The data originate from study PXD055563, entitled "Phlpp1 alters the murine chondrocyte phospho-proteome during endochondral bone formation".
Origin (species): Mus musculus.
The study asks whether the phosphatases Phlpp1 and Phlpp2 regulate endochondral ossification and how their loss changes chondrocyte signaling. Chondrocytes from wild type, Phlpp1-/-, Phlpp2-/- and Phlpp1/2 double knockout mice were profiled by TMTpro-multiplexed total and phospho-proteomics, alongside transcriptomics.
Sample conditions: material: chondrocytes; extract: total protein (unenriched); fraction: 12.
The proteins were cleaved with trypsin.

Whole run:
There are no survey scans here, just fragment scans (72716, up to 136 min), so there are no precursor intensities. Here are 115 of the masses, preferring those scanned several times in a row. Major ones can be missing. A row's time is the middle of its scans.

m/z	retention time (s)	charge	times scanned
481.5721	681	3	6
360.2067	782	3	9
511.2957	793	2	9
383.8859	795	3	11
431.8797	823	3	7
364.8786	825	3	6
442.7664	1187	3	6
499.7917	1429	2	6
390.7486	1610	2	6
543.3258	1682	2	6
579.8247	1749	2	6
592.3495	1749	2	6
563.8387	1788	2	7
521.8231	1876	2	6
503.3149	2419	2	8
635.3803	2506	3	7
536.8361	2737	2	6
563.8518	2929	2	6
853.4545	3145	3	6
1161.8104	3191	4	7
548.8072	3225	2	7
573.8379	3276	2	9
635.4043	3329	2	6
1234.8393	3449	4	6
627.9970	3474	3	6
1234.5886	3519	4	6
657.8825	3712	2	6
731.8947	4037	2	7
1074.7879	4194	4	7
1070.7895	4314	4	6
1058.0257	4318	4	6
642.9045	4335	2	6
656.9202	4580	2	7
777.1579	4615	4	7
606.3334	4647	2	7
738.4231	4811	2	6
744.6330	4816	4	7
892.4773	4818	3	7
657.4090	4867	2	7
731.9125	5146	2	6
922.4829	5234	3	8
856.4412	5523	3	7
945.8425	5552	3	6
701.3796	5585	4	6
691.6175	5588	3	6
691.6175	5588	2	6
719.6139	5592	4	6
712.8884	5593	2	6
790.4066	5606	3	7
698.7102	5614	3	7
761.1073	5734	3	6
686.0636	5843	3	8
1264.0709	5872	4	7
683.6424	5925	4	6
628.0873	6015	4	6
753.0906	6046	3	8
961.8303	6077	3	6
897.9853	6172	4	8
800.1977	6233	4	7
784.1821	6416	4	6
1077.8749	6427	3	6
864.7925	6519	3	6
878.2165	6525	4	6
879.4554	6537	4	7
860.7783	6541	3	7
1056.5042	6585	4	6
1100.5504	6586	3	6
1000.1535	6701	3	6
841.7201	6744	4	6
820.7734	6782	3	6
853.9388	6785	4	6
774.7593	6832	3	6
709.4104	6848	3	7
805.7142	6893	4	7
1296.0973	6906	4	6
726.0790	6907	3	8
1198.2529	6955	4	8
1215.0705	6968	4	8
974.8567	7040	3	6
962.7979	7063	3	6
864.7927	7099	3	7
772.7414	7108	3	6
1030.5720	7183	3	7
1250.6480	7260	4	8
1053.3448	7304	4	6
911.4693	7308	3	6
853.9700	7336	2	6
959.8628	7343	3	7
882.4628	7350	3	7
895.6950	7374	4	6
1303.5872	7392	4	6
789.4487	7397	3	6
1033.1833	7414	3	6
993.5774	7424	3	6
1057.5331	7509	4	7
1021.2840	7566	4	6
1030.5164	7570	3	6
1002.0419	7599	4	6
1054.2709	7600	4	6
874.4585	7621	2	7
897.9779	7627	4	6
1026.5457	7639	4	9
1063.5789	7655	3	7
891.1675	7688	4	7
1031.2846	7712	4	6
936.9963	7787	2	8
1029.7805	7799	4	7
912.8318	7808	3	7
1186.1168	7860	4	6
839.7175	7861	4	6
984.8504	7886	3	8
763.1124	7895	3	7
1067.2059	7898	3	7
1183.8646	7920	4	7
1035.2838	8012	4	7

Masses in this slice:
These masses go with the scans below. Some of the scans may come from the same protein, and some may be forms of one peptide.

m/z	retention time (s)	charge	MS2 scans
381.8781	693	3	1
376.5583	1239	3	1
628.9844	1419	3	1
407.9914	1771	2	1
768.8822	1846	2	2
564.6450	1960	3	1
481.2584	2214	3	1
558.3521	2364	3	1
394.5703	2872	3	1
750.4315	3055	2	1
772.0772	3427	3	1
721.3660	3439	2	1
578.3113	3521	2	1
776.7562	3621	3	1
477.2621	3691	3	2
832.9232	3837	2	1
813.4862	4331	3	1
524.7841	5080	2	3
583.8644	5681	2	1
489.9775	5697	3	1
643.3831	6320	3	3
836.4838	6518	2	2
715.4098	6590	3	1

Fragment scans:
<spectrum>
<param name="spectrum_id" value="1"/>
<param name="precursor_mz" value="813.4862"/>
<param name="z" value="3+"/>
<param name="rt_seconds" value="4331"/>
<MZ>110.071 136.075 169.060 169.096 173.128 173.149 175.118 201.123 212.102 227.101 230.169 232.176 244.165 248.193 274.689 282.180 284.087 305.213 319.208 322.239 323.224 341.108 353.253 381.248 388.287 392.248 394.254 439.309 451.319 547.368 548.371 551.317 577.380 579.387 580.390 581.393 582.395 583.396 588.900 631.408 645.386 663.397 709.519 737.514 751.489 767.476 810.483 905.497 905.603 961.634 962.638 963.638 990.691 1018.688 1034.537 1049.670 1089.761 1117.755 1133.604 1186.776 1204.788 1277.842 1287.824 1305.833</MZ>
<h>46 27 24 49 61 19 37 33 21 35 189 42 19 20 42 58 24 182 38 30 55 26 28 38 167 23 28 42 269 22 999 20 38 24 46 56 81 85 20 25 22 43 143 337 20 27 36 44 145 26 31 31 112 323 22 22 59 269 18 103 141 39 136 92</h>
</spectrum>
Ions assigned:
* 451.319 = y1 +K[TMTpro]
* 548.371 = y2 +P
* 274.689 = y2++
* 663.397 = y3 +D
* 905.497 = y6 +GGQ
* 1034.537 = y7 +E
* 1133.604 = y8 +V
* 737.514 = b1 +[TMTpro]-K[TMTpro]
* 905.603 = b3 +PA
* 1018.688 = b4 +L
* 1117.755 = b5 +V
* 1204.788 = b6 +S
* 1305.833 = b7 +T
* 767.476 = b9++ +VE
* 645.386 = y3-H2O
* 1186.776 = b6-H2O
* 1287.824 = b7-H2O
* 709.519 = a1
* 990.691 = a4
* 1089.761 = a5
* 1277.842 = a7
* 169.096 = internal PA
* 173.128 = internal TV-CO
* 201.123 = internal TV
* 282.180 = internal PAL
* 381.248 = internal PALV
* 305.213 = cleaved tag
Possible identities:
1) [TMTpro]-K[TMTpro]PALVSTVEGGQDPK[TMTpro] (confidence 0.99)
From: Protein RRP5 homolog (Pdcd11, Q6NS46)

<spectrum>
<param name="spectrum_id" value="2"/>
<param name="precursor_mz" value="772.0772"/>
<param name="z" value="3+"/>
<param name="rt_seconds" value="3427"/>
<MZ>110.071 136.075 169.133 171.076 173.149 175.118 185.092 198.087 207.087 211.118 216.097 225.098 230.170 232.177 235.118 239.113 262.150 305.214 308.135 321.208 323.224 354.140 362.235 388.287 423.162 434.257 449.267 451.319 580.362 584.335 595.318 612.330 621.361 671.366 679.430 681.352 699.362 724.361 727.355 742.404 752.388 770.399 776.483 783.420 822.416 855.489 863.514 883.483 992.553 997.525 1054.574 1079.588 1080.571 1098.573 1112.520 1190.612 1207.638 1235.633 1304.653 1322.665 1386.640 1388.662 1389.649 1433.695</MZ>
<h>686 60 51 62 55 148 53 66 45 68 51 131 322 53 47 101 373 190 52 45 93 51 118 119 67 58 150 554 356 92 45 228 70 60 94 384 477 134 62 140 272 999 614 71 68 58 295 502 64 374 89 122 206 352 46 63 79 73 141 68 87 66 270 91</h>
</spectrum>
Ions assigned:
* 451.319 = y1 +K[TMTpro]
* 580.362 = y2 +E
* 679.430 = y3 +V
* 776.483 = y4 +P
* 863.514 = y5 +S
* 992.553 = y6 +E
* 1079.588 = y7 +S
* 362.235 = b1 +[TMTpro]-G
* 449.267 = b2 +S
* 612.330 = b3 +Y
* 699.362 = b4 +S
* 770.399 = b5 +A
* 883.483 = b6 +L
* 997.525 = b7 +N
* 1098.573 = b8 +T
* 1235.633 = b9 +H
* 1322.665 = b10 +S
* 681.352 = b4-H2O
* 752.388 = b5-H2O
* 1080.571 = b8-H2O
* 1304.653 = b10-H2O
* 1433.695 = b11-H2O
* 584.335 = a3
* 671.366 = a4
* 742.404 = a5
* 855.489 = a6
* 1207.638 = a9
* 185.092 = internal SP
* 198.087 = internal NT-H2O
* 207.087 = internal HS-H2O
* 211.118 = internal TH-CO
* 216.097 = internal NT
* 225.098 = internal HS
* 239.113 = internal TH
* 354.140 = internal HSE
* 110.071 = imm H
* 136.075 = imm Y
* 305.214 = cleaved tag
Possible identities:
1) [TMTpro]-GSYSALNTHSESPVEK[TMTpro] (confidence 0.99)
From: Protein RRP5 homolog (Pdcd11, Q6NS46)

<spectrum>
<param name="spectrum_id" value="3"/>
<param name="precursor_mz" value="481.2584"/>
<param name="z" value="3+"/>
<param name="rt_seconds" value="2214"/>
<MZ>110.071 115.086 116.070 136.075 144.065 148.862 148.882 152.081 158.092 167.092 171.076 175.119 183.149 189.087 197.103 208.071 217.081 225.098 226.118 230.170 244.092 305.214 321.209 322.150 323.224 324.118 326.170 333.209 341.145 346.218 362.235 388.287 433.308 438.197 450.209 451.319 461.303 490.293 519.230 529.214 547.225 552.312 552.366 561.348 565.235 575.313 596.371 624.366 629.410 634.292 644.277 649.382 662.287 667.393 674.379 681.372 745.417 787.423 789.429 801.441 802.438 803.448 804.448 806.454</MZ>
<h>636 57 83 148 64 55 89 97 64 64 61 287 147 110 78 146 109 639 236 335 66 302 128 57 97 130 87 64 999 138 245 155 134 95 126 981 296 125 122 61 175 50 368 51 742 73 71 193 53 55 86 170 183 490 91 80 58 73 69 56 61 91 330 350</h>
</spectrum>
Ions assigned:
* 451.319 = y1 +K[TMTpro]
* 552.366 = y2 +T
* 667.393 = y3 +D
* 225.098 = b2 +SH
* 322.150 = b3 +P
* 450.209 = b4 +Q
* 565.235 = b5 +D
* 662.287 = b6 +P
* 433.308 = y1-H2O
* 649.382 = y3-H2O
* 547.225 = b5-H2O
* 644.277 = b6-H2O
* 197.103 = a2
* 634.292 = a6
* 326.170 = internal DPI
* 341.145 = internal PQD
* 438.197 = internal PQDP
* 110.071 = imm H
* 305.214 = cleaved tag
Possible identities:
1) SHPQDPIDTK[TMTpro] (confidence 0.99)
From: Glutamine--tRNA ligase (Qars1, Q8BML9)

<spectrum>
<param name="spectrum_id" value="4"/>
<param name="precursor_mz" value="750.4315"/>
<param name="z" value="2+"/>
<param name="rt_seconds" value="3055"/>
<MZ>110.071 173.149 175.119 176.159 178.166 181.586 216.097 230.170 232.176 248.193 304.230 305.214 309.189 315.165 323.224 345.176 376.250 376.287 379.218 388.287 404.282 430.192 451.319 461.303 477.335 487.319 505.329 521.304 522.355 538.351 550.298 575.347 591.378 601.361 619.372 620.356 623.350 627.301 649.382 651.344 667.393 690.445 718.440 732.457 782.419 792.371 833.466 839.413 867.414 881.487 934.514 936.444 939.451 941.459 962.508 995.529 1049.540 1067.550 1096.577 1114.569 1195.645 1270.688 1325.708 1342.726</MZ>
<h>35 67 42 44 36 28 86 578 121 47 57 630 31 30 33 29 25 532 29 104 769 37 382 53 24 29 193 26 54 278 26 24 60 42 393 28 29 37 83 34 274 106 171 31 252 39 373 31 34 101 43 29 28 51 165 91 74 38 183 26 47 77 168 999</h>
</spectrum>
Ions assigned:
* 451.319 = y1 +K[TMTpro]
* 538.351 = y2 +S
* 667.393 = y3 +E
* 782.419 = y4 +D
* 881.487 = y5 +V
* 995.529 = y6 +N
* 1096.577 = y7 +T
* 404.282 = b1 +[TMTpro]-V
* 505.329 = b2 +T
* 619.372 = b3 +N
* 718.440 = b4 +V
* 833.466 = b5 +D
* 962.508 = b6 +E
* 1049.540 = b7 +S
* 649.382 = y3-H2O
* 487.319 = b2-H2O
* 601.361 = b3-H2O
* 376.287 = a1
* 477.335 = a2
* 591.378 = a3
* 690.445 = a4
* 934.514 = a6
* 216.097 = internal TN
* 315.165 = internal TNV
* 430.192 = internal TNVD
* 305.214 = cleaved tag
Possible identities:
1) [TMTpro]-VTNVDESK[TMTpro] (confidence 0.99)
From: Protein RRP5 homolog (Pdcd11, Q6NS46)

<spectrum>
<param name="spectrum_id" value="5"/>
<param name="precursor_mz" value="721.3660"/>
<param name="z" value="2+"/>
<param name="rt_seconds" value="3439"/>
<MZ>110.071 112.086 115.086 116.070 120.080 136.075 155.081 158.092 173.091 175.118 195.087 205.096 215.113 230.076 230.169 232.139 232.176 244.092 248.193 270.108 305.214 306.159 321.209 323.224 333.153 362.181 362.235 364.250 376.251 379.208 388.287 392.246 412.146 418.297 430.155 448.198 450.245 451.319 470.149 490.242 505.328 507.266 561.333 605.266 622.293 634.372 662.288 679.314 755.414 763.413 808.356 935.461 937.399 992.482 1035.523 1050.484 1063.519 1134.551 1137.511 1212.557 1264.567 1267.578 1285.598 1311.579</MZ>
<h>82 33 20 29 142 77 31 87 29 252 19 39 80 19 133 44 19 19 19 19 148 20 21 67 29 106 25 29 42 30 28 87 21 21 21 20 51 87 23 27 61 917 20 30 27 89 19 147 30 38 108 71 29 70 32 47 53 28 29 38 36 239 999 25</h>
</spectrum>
Ions assigned:
* 175.118 = y1 +R
* 232.139 = y2 +G
* 379.208 = y3 +F
* 450.245 = y4 +A
* 507.266 = y5 +G
* 622.293 = y6 +D
* 679.314 = y7 +G
* 808.356 = y8 +E
* 937.399 = y9 +E
* 1050.484 = y10 +I
* 392.246 = b1 +[TMTpro]-S
* 505.328 = b2 +I
* 634.372 = b3 +E
* 763.413 = b4 +E
* 935.461 = b6 +GD
* 992.482 = b7 +G
* 1063.519 = b8 +A
* 158.092 = y1-NH3
* 215.113 = y2-NH3
* 362.181 = y3-NH3
* 490.242 = y5-NH3
* 605.266 = y6-NH3
* 662.288 = y7-NH3
* 364.250 = a1
* 1035.523 = a8
* 205.096 = internal FG
* 230.076 = internal GDG
* 244.092 = internal DGA
* 333.153 = internal GAFG
* 112.086 = imm R-NH3
* 120.080 = imm F
* 305.214 = cleaved tag
Possible identities:
1) [TMTpro]-SIEEGDGAFGR (confidence 0.99)
From: GRB10-interacting GYF protein 1 (Gigyf1, Q99MR1)

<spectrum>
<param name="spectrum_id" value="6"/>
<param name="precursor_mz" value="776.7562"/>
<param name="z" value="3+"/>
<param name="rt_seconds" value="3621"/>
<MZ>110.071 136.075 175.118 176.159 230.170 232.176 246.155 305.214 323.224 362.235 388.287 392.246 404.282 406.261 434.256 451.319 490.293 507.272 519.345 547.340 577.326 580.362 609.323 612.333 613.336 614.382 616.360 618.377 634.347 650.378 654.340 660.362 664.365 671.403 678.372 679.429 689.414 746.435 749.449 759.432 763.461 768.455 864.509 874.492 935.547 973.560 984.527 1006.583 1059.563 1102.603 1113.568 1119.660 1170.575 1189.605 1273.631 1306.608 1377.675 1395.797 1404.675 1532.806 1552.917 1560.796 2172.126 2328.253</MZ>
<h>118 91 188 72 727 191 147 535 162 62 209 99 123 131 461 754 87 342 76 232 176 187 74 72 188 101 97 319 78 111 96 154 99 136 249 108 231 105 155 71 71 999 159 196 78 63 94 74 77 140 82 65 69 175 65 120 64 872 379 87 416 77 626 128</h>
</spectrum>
Ions assigned:
* 451.319 = y1 +K[TMTpro]
* 614.382 = y2 +Y
* 671.403 = y3 +G
* 768.455 = y4 +P
* 984.527 = y6 +SE
* 1113.568 = y7 +E
* 392.246 = b1 +[TMTpro]-S
* 507.272 = b2 +D
* 654.340 = b3 +F
* 1560.796 = b8
* 1532.806 = a8
* 2328.253 = parent
* 136.075 = imm Y
* 305.214 = cleaved tag
Possible identities:
1) [TMTpro]-SDFK[TMTpro]EESEPGYK[TMTpro] (confidence 0.99)
From: Glutamine--tRNA ligase (Qars1, Q8BML9)
Probably co-isolated: [TMTpro]-ELAAGQVEK[TMTpro] (2+, m/z 776.96): b2 547.340, y2 580.362, b3 618.377, y3 679.429, b4 689.414, b5 746.435, y5 864.509, b6 874.492, y6 935.547, b7 973.560, y7 1006.583, b8 1102.603, y8 1119.660

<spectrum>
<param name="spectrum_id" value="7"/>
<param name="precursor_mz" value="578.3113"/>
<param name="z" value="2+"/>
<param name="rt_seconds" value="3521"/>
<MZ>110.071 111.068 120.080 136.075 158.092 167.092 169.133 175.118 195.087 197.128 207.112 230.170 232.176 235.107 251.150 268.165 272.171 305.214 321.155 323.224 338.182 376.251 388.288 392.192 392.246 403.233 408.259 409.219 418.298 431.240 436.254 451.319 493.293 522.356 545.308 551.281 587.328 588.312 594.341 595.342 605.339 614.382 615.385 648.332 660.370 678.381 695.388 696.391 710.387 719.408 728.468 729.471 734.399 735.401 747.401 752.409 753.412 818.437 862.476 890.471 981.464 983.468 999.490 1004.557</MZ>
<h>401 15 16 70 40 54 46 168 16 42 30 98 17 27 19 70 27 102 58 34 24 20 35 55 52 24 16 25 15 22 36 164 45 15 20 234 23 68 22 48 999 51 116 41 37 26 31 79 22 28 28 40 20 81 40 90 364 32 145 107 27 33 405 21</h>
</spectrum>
Ions assigned:
* 175.118 = y1 +R
* 338.182 = y2 +Y
* 409.219 = y3 +A
* 605.339 = y5 +PV
* 436.254 = b1 +[TMTpro]-M
* 551.281 = b2 +D
* 648.332 = b3 +P
* 747.401 = b4 +V
* 818.437 = b5 +A
* 158.092 = y1-NH3
* 321.155 = y2-NH3
* 392.192 = y3-NH3
* 588.312 = y5-NH3
* 408.259 = a1
* 719.408 = a4
* 268.165 = internal PVA
* 136.075 = imm Y
* 305.214 = cleaved tag
Possible identities:
1) [TMTpro]-MDPVAYR (confidence 0.99)
From: Glutamine--tRNA ligase (Qars1, Q8BML9)

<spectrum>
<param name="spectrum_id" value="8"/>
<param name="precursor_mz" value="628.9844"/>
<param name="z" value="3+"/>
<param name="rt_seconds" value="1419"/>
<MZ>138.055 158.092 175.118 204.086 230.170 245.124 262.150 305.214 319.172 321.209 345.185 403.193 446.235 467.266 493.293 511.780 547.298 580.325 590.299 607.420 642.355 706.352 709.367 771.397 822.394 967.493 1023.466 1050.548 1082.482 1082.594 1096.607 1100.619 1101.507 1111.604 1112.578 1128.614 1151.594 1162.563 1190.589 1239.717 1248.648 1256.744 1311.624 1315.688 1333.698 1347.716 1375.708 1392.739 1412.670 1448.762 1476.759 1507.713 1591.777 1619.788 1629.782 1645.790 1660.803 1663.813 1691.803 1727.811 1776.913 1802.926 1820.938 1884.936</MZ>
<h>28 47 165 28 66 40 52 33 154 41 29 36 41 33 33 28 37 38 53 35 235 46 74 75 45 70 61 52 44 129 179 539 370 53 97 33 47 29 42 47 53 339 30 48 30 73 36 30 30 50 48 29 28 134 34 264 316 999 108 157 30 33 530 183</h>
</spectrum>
Ions assigned:
* 175.118 = y1 +R
* 262.150 = y2 +S
* 706.352 = y6
* 493.293 = b2 +[TMTpro]-ST
* 580.325 = b3 +S
* 709.367 = b4 +E
* 1050.548 = b7 +QGR
* 590.299 = b8++ +E
* 1375.708 = b10 +PV
* 1476.759 = b11 +T
* 158.092 = y1-NH3
* 245.124 = y2-NH3
* 345.185 = y3-CH4SO
* 446.235 = y4-CH4SO
* 642.355 = y6-CH4SO
* 771.397 = y7-CH4SO
* 1112.578 = y10-CH4SO
* 1162.563 = b8-NH3
* 1347.716 = a10
* 1448.762 = a11
* 1884.936 = parent
* 305.214 = cleaved tag
Possible identities:
1) [TMTpro]-STSEQGREPVTM[Oxidation]SR (confidence 0.90)
From: CTTNBP2 N-terminal-like protein (Cttnbp2nl, Q99LJ0)

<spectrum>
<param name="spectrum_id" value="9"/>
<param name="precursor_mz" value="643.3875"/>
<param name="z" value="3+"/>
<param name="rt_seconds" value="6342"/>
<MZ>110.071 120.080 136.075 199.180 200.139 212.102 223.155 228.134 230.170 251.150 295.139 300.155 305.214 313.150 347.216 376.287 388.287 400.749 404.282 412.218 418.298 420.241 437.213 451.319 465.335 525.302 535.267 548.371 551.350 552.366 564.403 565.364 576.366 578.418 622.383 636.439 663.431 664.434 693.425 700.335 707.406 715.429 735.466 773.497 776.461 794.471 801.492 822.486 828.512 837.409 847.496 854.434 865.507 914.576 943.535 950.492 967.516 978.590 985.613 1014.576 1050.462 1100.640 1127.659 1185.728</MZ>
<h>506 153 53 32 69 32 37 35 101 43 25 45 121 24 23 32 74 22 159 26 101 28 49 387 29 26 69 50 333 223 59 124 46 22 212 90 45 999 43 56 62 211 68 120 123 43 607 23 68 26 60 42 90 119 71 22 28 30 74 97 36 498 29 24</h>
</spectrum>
Ions assigned:
* 451.319 = y1 +K[TMTpro]
* 552.366 = y2 +T
* 715.429 = y3 +Y
* 828.512 = y4 +I
* 943.535 = y5 +D
* 1014.576 = y6 +A
* 1127.659 = y7 +L
* 404.282 = b1 +[TMTpro]-V
* 551.350 = b2 +F
* 664.434 = b3 +L
* 801.492 = b4 +H
* 914.576 = b5 +L
* 985.613 = b6 +A
* 1100.640 = b7 +D
* 376.287 = a1
* 636.439 = a3
* 773.497 = a4
* 223.155 = internal LH-CO
* 251.150 = internal LH
* 300.155 = internal LAD
* 437.213 = internal HLAD
* 110.071 = imm H
* 120.080 = imm F
* 136.075 = imm Y
* 305.214 = cleaved tag
Possible identities:
1) [TMTpro]-VFLHLADIYTK[TMTpro] (confidence 0.99)
From: Protein RRP5 homolog (Pdcd11, Q6NS46)
Probably co-isolated: [TMTpro]-LFQTALQEEIK[TMTpro] (3+, m/z 643.38): y2 564.403, b2 565.364, b3 693.425, b4 794.471, y4 822.486, b5 865.507, b6 978.590

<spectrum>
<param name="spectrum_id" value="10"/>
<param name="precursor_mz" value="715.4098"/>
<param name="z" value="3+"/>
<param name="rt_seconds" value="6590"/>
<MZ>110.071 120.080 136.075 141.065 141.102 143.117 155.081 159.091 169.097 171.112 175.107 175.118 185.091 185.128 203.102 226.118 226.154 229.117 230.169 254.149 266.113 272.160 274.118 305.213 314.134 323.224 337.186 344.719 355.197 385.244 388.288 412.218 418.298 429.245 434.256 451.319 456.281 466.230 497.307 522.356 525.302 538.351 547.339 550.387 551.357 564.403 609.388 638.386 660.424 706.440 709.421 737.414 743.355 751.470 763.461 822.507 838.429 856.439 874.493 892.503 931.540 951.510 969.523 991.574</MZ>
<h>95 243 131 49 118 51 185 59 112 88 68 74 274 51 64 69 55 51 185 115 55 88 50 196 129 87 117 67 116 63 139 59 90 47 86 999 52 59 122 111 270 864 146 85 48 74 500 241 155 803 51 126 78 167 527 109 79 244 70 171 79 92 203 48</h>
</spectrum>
Ions assigned:
* 451.319 = y1 +K[TMTpro]
* 538.351 = y2 +S
* 609.388 = y3 +A
* 706.440 = y4 +P
* 763.461 = y5 +G
* 892.503 = y6 +E
* 991.574 = y7 +V
* 203.102 = b2 +TT
* 743.355 = b8
* 856.439 = b9 +L
* 969.523 = b10 +I
* 344.719 = y4-H2O++
* 874.493 = y6-H2O
* 185.091 = b2-H2O
* 314.134 = b3-H2O
* 838.429 = b9-H2O
* 951.510 = b10-H2O
* 175.107 = a2
* 141.102 = internal PA-CO
* 143.117 = internal GL-CO
* 155.081 = internal PG
* 169.097 = internal PA
* 171.112 = internal GL
* 185.128 = internal LA
* 226.118 = internal GPA
* 229.117 = internal VE
* 254.149 = internal PGV
* 272.160 = internal TGL
* 355.197 = internal PGVT
* 385.244 = internal TGLI
* 412.218 = internal PGVTG
* 525.302 = internal PGVTGL
* 305.213 = cleaved tag
Possible identities:
1) TTEPGVTGLILAVEGPASK[TMTpro] (confidence 0.99)
From: Protein RRP5 homolog (Pdcd11, Q6NS46)

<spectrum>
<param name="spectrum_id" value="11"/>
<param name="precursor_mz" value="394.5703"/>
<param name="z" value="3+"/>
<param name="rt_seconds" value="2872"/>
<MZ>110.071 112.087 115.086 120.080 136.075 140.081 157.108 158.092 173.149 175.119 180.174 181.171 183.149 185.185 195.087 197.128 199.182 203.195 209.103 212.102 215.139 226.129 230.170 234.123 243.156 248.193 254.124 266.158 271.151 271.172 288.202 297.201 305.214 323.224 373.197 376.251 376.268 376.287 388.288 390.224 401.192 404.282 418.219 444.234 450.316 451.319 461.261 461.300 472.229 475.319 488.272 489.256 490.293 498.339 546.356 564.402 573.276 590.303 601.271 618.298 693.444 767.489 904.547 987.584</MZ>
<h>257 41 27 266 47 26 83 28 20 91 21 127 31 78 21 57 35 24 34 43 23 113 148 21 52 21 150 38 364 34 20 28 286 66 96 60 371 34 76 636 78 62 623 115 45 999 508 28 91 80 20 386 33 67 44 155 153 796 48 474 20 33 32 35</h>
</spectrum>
Ions assigned: none
Possible identities: not identified

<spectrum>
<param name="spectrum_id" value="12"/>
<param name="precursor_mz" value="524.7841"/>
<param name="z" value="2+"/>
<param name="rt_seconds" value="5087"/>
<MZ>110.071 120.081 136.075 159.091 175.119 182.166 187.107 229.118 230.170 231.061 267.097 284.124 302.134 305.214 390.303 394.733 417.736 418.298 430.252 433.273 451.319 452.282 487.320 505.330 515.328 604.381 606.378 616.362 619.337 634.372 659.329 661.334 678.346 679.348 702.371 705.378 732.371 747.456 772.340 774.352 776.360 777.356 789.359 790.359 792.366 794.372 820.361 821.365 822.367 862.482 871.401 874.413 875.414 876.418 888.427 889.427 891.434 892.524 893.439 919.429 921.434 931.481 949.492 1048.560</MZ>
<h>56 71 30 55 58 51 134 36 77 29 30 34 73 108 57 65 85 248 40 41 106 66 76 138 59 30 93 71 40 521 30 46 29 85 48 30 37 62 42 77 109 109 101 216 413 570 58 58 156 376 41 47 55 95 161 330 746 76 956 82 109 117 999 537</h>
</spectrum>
Ions assigned: none
Possible identities: no reliable match

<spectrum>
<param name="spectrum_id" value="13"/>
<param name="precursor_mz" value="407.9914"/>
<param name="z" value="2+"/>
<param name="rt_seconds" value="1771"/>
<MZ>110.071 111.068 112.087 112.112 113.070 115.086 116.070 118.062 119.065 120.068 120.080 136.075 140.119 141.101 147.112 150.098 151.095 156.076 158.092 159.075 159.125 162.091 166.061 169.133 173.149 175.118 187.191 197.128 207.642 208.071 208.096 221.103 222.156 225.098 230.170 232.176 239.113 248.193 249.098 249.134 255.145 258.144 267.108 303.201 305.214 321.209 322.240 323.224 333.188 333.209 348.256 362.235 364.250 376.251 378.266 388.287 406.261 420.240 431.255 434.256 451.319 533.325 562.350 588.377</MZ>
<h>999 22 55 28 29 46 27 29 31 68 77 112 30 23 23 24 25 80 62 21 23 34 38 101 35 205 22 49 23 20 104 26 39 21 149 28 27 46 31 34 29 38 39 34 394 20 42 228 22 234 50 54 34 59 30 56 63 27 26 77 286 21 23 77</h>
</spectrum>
Ions assigned: none
Possible identities: unknown

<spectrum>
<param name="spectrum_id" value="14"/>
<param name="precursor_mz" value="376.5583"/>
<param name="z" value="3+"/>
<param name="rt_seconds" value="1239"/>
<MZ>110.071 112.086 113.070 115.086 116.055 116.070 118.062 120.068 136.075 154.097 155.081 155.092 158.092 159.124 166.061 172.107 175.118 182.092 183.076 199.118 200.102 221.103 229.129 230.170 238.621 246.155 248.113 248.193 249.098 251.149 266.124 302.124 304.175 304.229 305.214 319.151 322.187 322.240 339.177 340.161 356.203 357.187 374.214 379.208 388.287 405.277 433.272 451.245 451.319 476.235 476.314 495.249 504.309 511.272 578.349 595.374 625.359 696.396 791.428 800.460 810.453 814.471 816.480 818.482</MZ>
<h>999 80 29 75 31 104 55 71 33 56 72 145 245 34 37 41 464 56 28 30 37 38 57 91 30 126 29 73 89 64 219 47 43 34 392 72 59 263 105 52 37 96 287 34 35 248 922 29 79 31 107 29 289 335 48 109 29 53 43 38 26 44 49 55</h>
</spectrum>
Ions assigned:
* 175.118 = y1 +R
* 246.155 = y2 +A
* 374.214 = y3 +Q
* 511.272 = y4 +H
* 433.272 = b1 +[TMTpro]-Q
* 504.309 = b2 +A
* 158.092 = y1-NH3
* 229.129 = y2-NH3
* 356.203 = y3-H2O
* 357.187 = y3-NH3
* 405.277 = a1
* 476.314 = a2
* 172.107 = internal QA-CO
* 200.102 = internal QA
* 251.149 = internal LH
* 266.124 = internal HQ
* 322.187 = internal ALH
* 379.208 = internal LHQ
* 110.071 = imm H
* 112.086 = imm R-NH3
* 305.214 = cleaved tag
Possible identities:
1) [TMTpro]-QALHQAR (confidence 0.99)
From: NEDD8 ultimate buster 1 (Nub1, P54729)

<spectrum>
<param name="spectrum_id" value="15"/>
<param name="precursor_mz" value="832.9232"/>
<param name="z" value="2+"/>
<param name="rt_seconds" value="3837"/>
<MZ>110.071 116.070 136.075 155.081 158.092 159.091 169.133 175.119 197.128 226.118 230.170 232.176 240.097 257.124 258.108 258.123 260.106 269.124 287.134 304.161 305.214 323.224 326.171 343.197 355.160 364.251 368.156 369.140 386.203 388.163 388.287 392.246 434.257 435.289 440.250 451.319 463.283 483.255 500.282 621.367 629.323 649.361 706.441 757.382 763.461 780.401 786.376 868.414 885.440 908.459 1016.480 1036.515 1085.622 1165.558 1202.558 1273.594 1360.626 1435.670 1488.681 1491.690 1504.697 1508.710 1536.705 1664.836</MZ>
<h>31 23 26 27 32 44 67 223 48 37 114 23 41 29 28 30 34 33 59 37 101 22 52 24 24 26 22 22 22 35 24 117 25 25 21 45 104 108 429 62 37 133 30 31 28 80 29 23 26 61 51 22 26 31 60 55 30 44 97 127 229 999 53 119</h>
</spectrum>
Ions assigned:
* 175.119 = y1 +R
* 304.161 = y2 +E
* 500.282 = y4 +PV
* 629.323 = y5 +E
* 757.382 = y6 +Q
* 885.440 = y7 +Q
* 1016.480 = y8 +M
* 1202.558 = y9 +W
* 1273.594 = y10 +A
* 392.246 = b1 +[TMTpro]-S
* 463.283 = b2 +A
* 649.361 = b3 +W
* 780.401 = b4 +M
* 908.459 = b5 +Q
* 1036.515 = b6 +Q
* 1165.558 = b7 +E
* 158.092 = y1-NH3
* 287.134 = y2-NH3
* 386.203 = y3-NH3
* 483.255 = y4-NH3
* 868.414 = y7-NH3
* 364.251 = a1
* 435.289 = a2
* 621.367 = a3
* 1664.836 = parent
* 169.133 = internal PV-CO
* 197.128 = internal PV
* 240.097 = internal QE-H2O
* 257.124 = internal QQ
* 258.108 = internal QE
* 258.123 = internal AW
* 260.106 = internal MQ
* 326.171 = internal EPV
* 355.160 = internal QEP
* 388.163 = internal MQQ
* 159.091 = imm W
* 305.214 = cleaved tag
Possible identities:
1) [TMTpro]-SAWMQQEPVER (confidence 0.99)
From: Ribosome biogenesis protein BOP1 (Bop1, P97452)

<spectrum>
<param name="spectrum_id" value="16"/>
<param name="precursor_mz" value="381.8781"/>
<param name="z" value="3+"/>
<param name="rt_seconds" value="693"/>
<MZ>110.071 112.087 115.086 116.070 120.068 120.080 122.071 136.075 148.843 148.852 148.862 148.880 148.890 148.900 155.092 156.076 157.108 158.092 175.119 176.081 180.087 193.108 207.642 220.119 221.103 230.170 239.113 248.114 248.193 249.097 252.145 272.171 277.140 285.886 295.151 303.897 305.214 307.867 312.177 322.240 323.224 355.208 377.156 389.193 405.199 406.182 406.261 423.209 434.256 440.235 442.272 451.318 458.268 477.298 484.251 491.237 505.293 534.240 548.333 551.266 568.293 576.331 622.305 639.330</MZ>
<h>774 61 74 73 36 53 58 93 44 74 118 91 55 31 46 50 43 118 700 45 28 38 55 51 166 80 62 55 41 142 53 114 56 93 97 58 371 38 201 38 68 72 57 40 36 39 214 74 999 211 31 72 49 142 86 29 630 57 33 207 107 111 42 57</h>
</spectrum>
Ions assigned:
* 175.119 = y1 +R
* 312.177 = y2 +H
* 440.235 = y3 +Q
* 568.293 = y4 +Q
* 639.330 = y5 +A
* 434.256 = b1 +[TMTpro]-E
* 505.293 = b2 +A
* 576.331 = b3 +A
* 157.108 = y1-H2O
* 158.092 = y1-NH3
* 295.151 = y2-NH3
* 423.209 = y3-NH3
* 551.266 = y4-NH3
* 622.305 = y5-NH3
* 406.261 = a1
* 477.298 = a2
* 548.333 = a3
* 110.071 = imm H
* 112.087 = imm R-NH3
* 305.214 = cleaved tag
Possible identities:
1) [TMTpro]-EAAQQHR (confidence 0.99)
From: CTTNBP2 N-terminal-like protein (Cttnbp2nl, Q99LJ0) (or a close relative)

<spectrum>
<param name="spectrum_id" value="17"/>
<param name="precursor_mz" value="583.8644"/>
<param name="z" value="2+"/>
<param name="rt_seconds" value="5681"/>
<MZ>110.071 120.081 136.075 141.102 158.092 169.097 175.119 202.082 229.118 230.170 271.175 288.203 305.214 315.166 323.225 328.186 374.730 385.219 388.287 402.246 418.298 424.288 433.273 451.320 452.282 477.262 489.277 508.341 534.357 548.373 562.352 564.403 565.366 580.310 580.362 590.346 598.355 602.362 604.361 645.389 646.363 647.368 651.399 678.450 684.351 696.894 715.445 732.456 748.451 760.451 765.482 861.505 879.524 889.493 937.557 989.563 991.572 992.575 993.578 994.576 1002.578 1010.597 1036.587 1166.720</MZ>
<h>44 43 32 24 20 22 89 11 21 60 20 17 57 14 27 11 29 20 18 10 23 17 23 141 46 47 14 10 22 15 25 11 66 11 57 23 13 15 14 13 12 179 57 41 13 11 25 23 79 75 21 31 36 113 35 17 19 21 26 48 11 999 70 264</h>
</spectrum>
Ions assigned:
* 175.119 = y1 +R
* 288.203 = y2 +I
* 402.246 = y3 +N
* 489.277 = y4 +S
* 602.362 = y5 +L
* 715.445 = y6 +L
* 452.282 = b1 +[TMTpro]-F
* 565.366 = b2 +L
* 678.450 = b3 +L
* 765.482 = b4 +S
* 879.524 = b5 +N
* 158.092 = y1-NH3
* 271.175 = y2-NH3
* 385.219 = y3-NH3
* 424.288 = a1
* 1166.720 = parent
* 120.081 = imm F
* 305.214 = cleaved tag
Possible identities:
1) [TMTpro]-FLLSNIR (confidence 0.99)
From: 1,4-alpha-glucan-branching enzyme (Gbe1, Q9D6Y9)

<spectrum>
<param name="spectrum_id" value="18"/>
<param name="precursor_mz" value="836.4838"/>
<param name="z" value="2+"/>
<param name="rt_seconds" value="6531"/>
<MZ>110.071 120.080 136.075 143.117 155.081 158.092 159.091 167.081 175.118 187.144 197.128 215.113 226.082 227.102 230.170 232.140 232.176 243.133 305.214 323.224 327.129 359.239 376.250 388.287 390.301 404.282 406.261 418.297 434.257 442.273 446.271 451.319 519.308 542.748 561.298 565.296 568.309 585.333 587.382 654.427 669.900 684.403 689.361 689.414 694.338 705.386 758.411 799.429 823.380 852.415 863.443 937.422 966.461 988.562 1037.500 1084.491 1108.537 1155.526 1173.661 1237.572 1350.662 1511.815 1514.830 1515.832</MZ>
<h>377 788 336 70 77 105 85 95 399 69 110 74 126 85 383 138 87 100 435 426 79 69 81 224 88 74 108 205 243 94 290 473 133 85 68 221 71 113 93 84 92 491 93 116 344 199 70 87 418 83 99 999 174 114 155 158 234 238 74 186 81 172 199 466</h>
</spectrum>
Ions assigned:
* 175.118 = y1 +R
* 359.239 = y3 +LA
* 585.333 = y5 +PE
* 684.403 = y6 +V
* 799.429 = y7 +D
* 418.297 = b1 +[TMTpro]-L
* 689.414 = b4 +EAA
* 988.562 = b7 +LAD
* 158.092 = y1-NH3
* 568.309 = y5-NH3
* 390.301 = a1
* 305.214 = cleaved tag
Possible identities:
1) [TMTpro]-LEAALADVPELAR (confidence 0.90)
From: 1,4-alpha-glucan-branching enzyme (Gbe1, Q9D6Y9)

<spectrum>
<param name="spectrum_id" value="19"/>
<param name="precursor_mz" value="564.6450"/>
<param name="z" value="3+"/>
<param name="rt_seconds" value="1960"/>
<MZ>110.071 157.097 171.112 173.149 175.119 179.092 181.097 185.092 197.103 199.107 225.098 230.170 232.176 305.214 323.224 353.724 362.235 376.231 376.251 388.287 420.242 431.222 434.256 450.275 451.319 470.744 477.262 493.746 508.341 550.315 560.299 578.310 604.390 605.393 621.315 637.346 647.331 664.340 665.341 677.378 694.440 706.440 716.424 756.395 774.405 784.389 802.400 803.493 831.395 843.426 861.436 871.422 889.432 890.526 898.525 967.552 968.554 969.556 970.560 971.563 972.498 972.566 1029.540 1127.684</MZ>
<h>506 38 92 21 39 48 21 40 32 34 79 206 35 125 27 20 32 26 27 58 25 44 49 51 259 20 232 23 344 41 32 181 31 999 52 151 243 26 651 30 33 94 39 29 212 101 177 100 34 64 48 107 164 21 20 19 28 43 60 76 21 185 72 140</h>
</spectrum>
Ions assigned:
* 451.319 = y1 +K[TMTpro]
* 508.341 = y2 +G
* 605.393 = y3 +P
* 706.440 = y4 +T
* 353.724 = y4++
* 803.493 = y5 +P
* 890.526 = y6 +S
* 362.235 = b1 +[TMTpro]-G
* 477.262 = b2 +D
* 578.310 = b3 +T
* 665.341 = b4 +S
* 802.400 = b5 +H
* 889.432 = b6 +S
* 493.746 = b7++ +P
* 560.299 = b3-H2O
* 647.331 = b4-H2O
* 784.389 = b5-H2O
* 871.422 = b6-H2O
* 550.315 = a3
* 637.346 = a4
* 774.405 = a5
* 861.436 = a6
* 157.097 = internal SP-CO
* 171.112 = internal PT-CO
* 181.097 = internal PT-H2O
* 185.092 = internal SP
* 197.103 = internal SH-CO
* 199.107 = internal PT
* 225.098 = internal SH
* 110.071 = imm H
* 305.214 = cleaved tag
Possible identities:
1) [TMTpro]-GDTSHSPTPGK[TMTpro] (confidence 0.99)
From: CTTNBP2 N-terminal-like protein (Cttnbp2nl, Q99LJ0)

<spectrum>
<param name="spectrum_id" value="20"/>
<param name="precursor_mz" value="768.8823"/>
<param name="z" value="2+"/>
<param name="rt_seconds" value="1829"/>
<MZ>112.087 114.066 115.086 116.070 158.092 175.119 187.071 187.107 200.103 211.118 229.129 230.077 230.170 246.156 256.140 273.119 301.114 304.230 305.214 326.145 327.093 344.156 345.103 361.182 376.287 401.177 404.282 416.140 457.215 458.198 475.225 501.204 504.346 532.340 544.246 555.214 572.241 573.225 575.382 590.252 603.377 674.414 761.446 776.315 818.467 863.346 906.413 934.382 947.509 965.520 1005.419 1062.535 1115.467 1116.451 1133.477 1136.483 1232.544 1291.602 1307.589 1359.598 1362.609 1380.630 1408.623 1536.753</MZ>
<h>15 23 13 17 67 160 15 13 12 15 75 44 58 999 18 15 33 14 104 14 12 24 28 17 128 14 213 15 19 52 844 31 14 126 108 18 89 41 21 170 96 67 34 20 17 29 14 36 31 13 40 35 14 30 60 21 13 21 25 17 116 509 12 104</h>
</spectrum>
Ions assigned:
* 175.119 = y1 +R
* 246.156 = y2 +A
* 361.182 = y3 +D
* 475.225 = y5 +GG
* 590.252 = y6 +N[Deamidated]
* 776.315 = y8 +GE
* 863.346 = y9 +S
* 934.382 = y10 +A
* 1005.419 = y11 +A
* 1133.477 = y12 +Q
* 404.282 = b1 +[TMTpro]-V
* 532.340 = b2 +Q
* 603.377 = b3 +A
* 674.414 = b4 +A
* 761.446 = b5 +S
* 818.467 = b6 +G
* 947.509 = b7 +E
* 1062.535 = b8 +N[Deamidated]
* 1291.602 = b11 +GGD
* 158.092 = y1-NH3
* 229.129 = y2-NH3
* 344.156 = y3-NH3
* 401.177 = y4-NH3
* 457.215 = y5-H2O
* 458.198 = y5-NH3
* 572.241 = y6-H2O
* 573.225 = y6-NH3
* 1115.467 = y12-H2O
* 1116.451 = y12-NH3
* 376.287 = a1
* 504.346 = a2
* 575.382 = a3
* 1536.753 = parent
* 187.071 = internal GE
* 200.103 = internal QA
* 230.077 = internal N[Deamidated]GG
* 301.114 = internal GGDA
* 345.103 = internal N[Deamidated]GGD
* 112.087 = imm R-NH3
* 305.214 = cleaved tag
Possible identities:
1) [TMTpro]-VQAASGEN[Deamidated]GGDAR (confidence 0.99)
From: Oxysterol-binding protein 1 (Osbp, Q3B7Z2)

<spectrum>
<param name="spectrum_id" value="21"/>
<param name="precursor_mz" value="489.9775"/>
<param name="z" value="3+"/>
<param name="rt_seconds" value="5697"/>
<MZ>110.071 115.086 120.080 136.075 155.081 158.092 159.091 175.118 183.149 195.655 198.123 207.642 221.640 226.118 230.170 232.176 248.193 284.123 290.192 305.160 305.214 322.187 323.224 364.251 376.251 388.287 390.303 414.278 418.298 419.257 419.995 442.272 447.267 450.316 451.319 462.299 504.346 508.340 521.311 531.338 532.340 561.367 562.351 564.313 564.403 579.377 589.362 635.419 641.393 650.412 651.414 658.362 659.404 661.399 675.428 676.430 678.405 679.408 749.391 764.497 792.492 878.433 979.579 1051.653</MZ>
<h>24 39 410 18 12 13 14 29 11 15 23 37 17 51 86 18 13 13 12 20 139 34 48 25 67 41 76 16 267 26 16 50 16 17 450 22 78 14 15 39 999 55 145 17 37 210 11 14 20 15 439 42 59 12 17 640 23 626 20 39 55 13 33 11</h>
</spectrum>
Ions assigned:
* 451.319 = y1 +K[TMTpro]
* 579.377 = y2 +Q
* 290.192 = y2++
* 676.430 = y3 +P
* 418.298 = b1 +[TMTpro]-L
* 532.340 = b2 +N
* 679.408 = b3 +F
* 792.492 = b4 +L
* 561.367 = y2-H2O
* 562.351 = y2-NH3
* 659.404 = y3-NH3
* 661.399 = b3-H2O
* 390.303 = a1
* 504.346 = a2
* 651.414 = a3
* 764.497 = a4
* 198.123 = internal PQ-CO
* 226.118 = internal PQ
* 120.080 = imm F
* 305.214 = cleaved tag
Possible identities:
1) [TMTpro]-LNFLPQK[TMTpro] (confidence 0.99)
From: Ribosome biogenesis protein BOP1 (Bop1, P97452)

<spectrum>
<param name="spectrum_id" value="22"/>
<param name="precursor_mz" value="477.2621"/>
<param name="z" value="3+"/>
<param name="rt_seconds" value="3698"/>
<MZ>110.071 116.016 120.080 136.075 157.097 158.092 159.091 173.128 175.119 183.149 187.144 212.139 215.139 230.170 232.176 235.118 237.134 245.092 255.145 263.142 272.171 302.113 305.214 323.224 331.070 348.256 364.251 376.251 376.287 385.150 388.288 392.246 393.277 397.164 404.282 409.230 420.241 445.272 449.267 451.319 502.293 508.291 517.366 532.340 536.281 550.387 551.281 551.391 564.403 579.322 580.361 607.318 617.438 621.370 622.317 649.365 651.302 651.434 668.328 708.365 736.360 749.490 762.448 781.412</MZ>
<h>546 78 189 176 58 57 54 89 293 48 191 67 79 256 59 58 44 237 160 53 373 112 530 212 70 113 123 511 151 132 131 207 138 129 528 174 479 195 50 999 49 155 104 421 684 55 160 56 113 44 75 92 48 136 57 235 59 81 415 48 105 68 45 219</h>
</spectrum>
Ions assigned:
* 175.119 = y1 +R
* 272.171 = y2 +P
* 409.230 = y3 +H
* 668.328 = y5 +C[Carbamidomethyl]V
* 781.412 = y6 +L
* 376.251 = b1 +[TMTpro]-A
* 536.281 = b2 +C[Carbamidomethyl]
* 649.365 = b3 +I
* 762.448 = b4 +L
* 158.092 = y1-NH3
* 255.145 = y2-NH3
* 651.302 = y5-NH3
* 348.256 = a1
* 621.370 = a3
* 397.164 = internal C[Carbamidomethyl]VH
* 110.071 = imm H
* 305.214 = cleaved tag
Possible identities:
1) [TMTpro]-AC[Carbamidomethyl]ILC[Carbamidomethyl]VHPR (confidence 0.99)
From: Protein RRP5 homolog (Pdcd11, Q6NS46)

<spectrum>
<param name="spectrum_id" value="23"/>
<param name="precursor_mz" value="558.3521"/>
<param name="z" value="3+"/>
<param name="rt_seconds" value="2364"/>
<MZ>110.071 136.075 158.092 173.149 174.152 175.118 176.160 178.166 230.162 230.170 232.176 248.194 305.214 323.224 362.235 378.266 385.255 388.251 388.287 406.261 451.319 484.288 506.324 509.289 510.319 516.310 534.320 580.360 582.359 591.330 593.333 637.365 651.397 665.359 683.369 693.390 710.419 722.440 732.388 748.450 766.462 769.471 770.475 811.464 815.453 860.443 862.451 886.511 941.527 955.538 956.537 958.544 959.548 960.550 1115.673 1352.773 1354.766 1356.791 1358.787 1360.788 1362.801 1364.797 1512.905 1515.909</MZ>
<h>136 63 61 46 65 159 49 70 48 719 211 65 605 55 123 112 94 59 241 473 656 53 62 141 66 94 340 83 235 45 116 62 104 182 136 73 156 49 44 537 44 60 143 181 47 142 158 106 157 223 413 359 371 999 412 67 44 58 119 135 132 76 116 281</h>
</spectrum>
Ions assigned:
* 451.319 = y1 +K[TMTpro]
* 580.360 = y2 +E
* 651.397 = y3 +A
* 748.450 = y4 +P
* 406.261 = b1 +[TMTpro]-T
* 378.266 = a1
* 305.214 = cleaved tag
Possible identities:
1) [TMTpro]-TSK[TMTpro]PAEK[TMTpro] (confidence 0.85)
From: Ubiquitin carboxyl-terminal hydrolase 16 (Usp16, Q99LG0)

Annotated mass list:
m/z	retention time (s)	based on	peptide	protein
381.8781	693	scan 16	[TMTpro]-EAAQQHR	Cttnbp2nl (or a close relative)
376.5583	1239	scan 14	[TMTpro]-QALHQAR	Nub1
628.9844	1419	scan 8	[TMTpro]-STSEQGREPVTM[Oxidation]SR	Cttnbp2nl
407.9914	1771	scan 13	not assigned	-
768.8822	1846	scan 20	[TMTpro]-VQAASGEN[Deamidated]GGDAR	Osbp
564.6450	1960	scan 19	[TMTpro]-GDTSHSPTPGK[TMTpro]	Cttnbp2nl
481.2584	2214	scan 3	SHPQDPIDTK[TMTpro]	Qars1
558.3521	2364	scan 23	[TMTpro]-TSK[TMTpro]PAEK[TMTpro]	Usp16
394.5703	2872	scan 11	not assigned	-
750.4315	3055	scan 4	[TMTpro]-VTNVDESK[TMTpro]	Pdcd11
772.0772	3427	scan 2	[TMTpro]-GSYSALNTHSESPVEK[TMTpro]	Pdcd11
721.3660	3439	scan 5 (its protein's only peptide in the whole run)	[TMTpro]-SIEEGDGAFGR	Gigyf1 (rests on one peptide)
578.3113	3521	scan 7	[TMTpro]-MDPVAYR	Qars1
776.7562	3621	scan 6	[TMTpro]-SDFK[TMTpro]EESEPGYK[TMTpro]	Qars1
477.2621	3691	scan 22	[TMTpro]-AC[Carbamidomethyl]ILC[Carbamidomethyl]VHPR	Pdcd11
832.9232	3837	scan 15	[TMTpro]-SAWMQQEPVER	Bop1
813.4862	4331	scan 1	[TMTpro]-K[TMTpro]PALVSTVEGGQDPK[TMTpro]	Pdcd11
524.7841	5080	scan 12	not assigned	-
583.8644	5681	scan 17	[TMTpro]-FLLSNIR	Gbe1
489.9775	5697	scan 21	[TMTpro]-LNFLPQK[TMTpro]	Bop1
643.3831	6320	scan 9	[TMTpro]-VFLHLADIYTK[TMTpro]	Pdcd11
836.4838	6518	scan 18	[TMTpro]-LEAALADVPELAR	Gbe1
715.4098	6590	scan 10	TTEPGVTGLILAVEGPASK[TMTpro]	Pdcd11

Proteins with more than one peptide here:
- Scans 1, 2, 4, 9, 10 and 22: 6 peptides of Protein RRP5 homolog (Pdcd11, Q6NS46). These scans cover residues 329-337, 707-721, 783-790, 982-1000, 1138-1153 and 1684-1694 of its 1862 residues.
- Scans 3, 6 and 7: 3 peptides of Glutamine--tRNA ligase (Qars1, Q8BML9). These scans cover residues 96-105, 413-419 and 617-628 of its 775 residues.
- Scans 8, 16 and 19: 3 peptides of CTTNBP2 N-terminal-like protein (Cttnbp2nl, Q99LJ0). These scans cover residues 278-298 and 543-553 of its 638 residues. 1 of the peptides could also come from a close relative.
- Scans 15 and 21: 2 peptides of Ribosome biogenesis protein BOP1 (Bop1, P97452). These scans cover residues 314-324 and 326-332 of its 732 residues.
- Scans 17 and 18: 2 peptides of 1,4-alpha-glucan-branching enzyme (Gbe1, Q9D6Y9). These scans cover residues 18-30 and 337-343 of its 702 residues.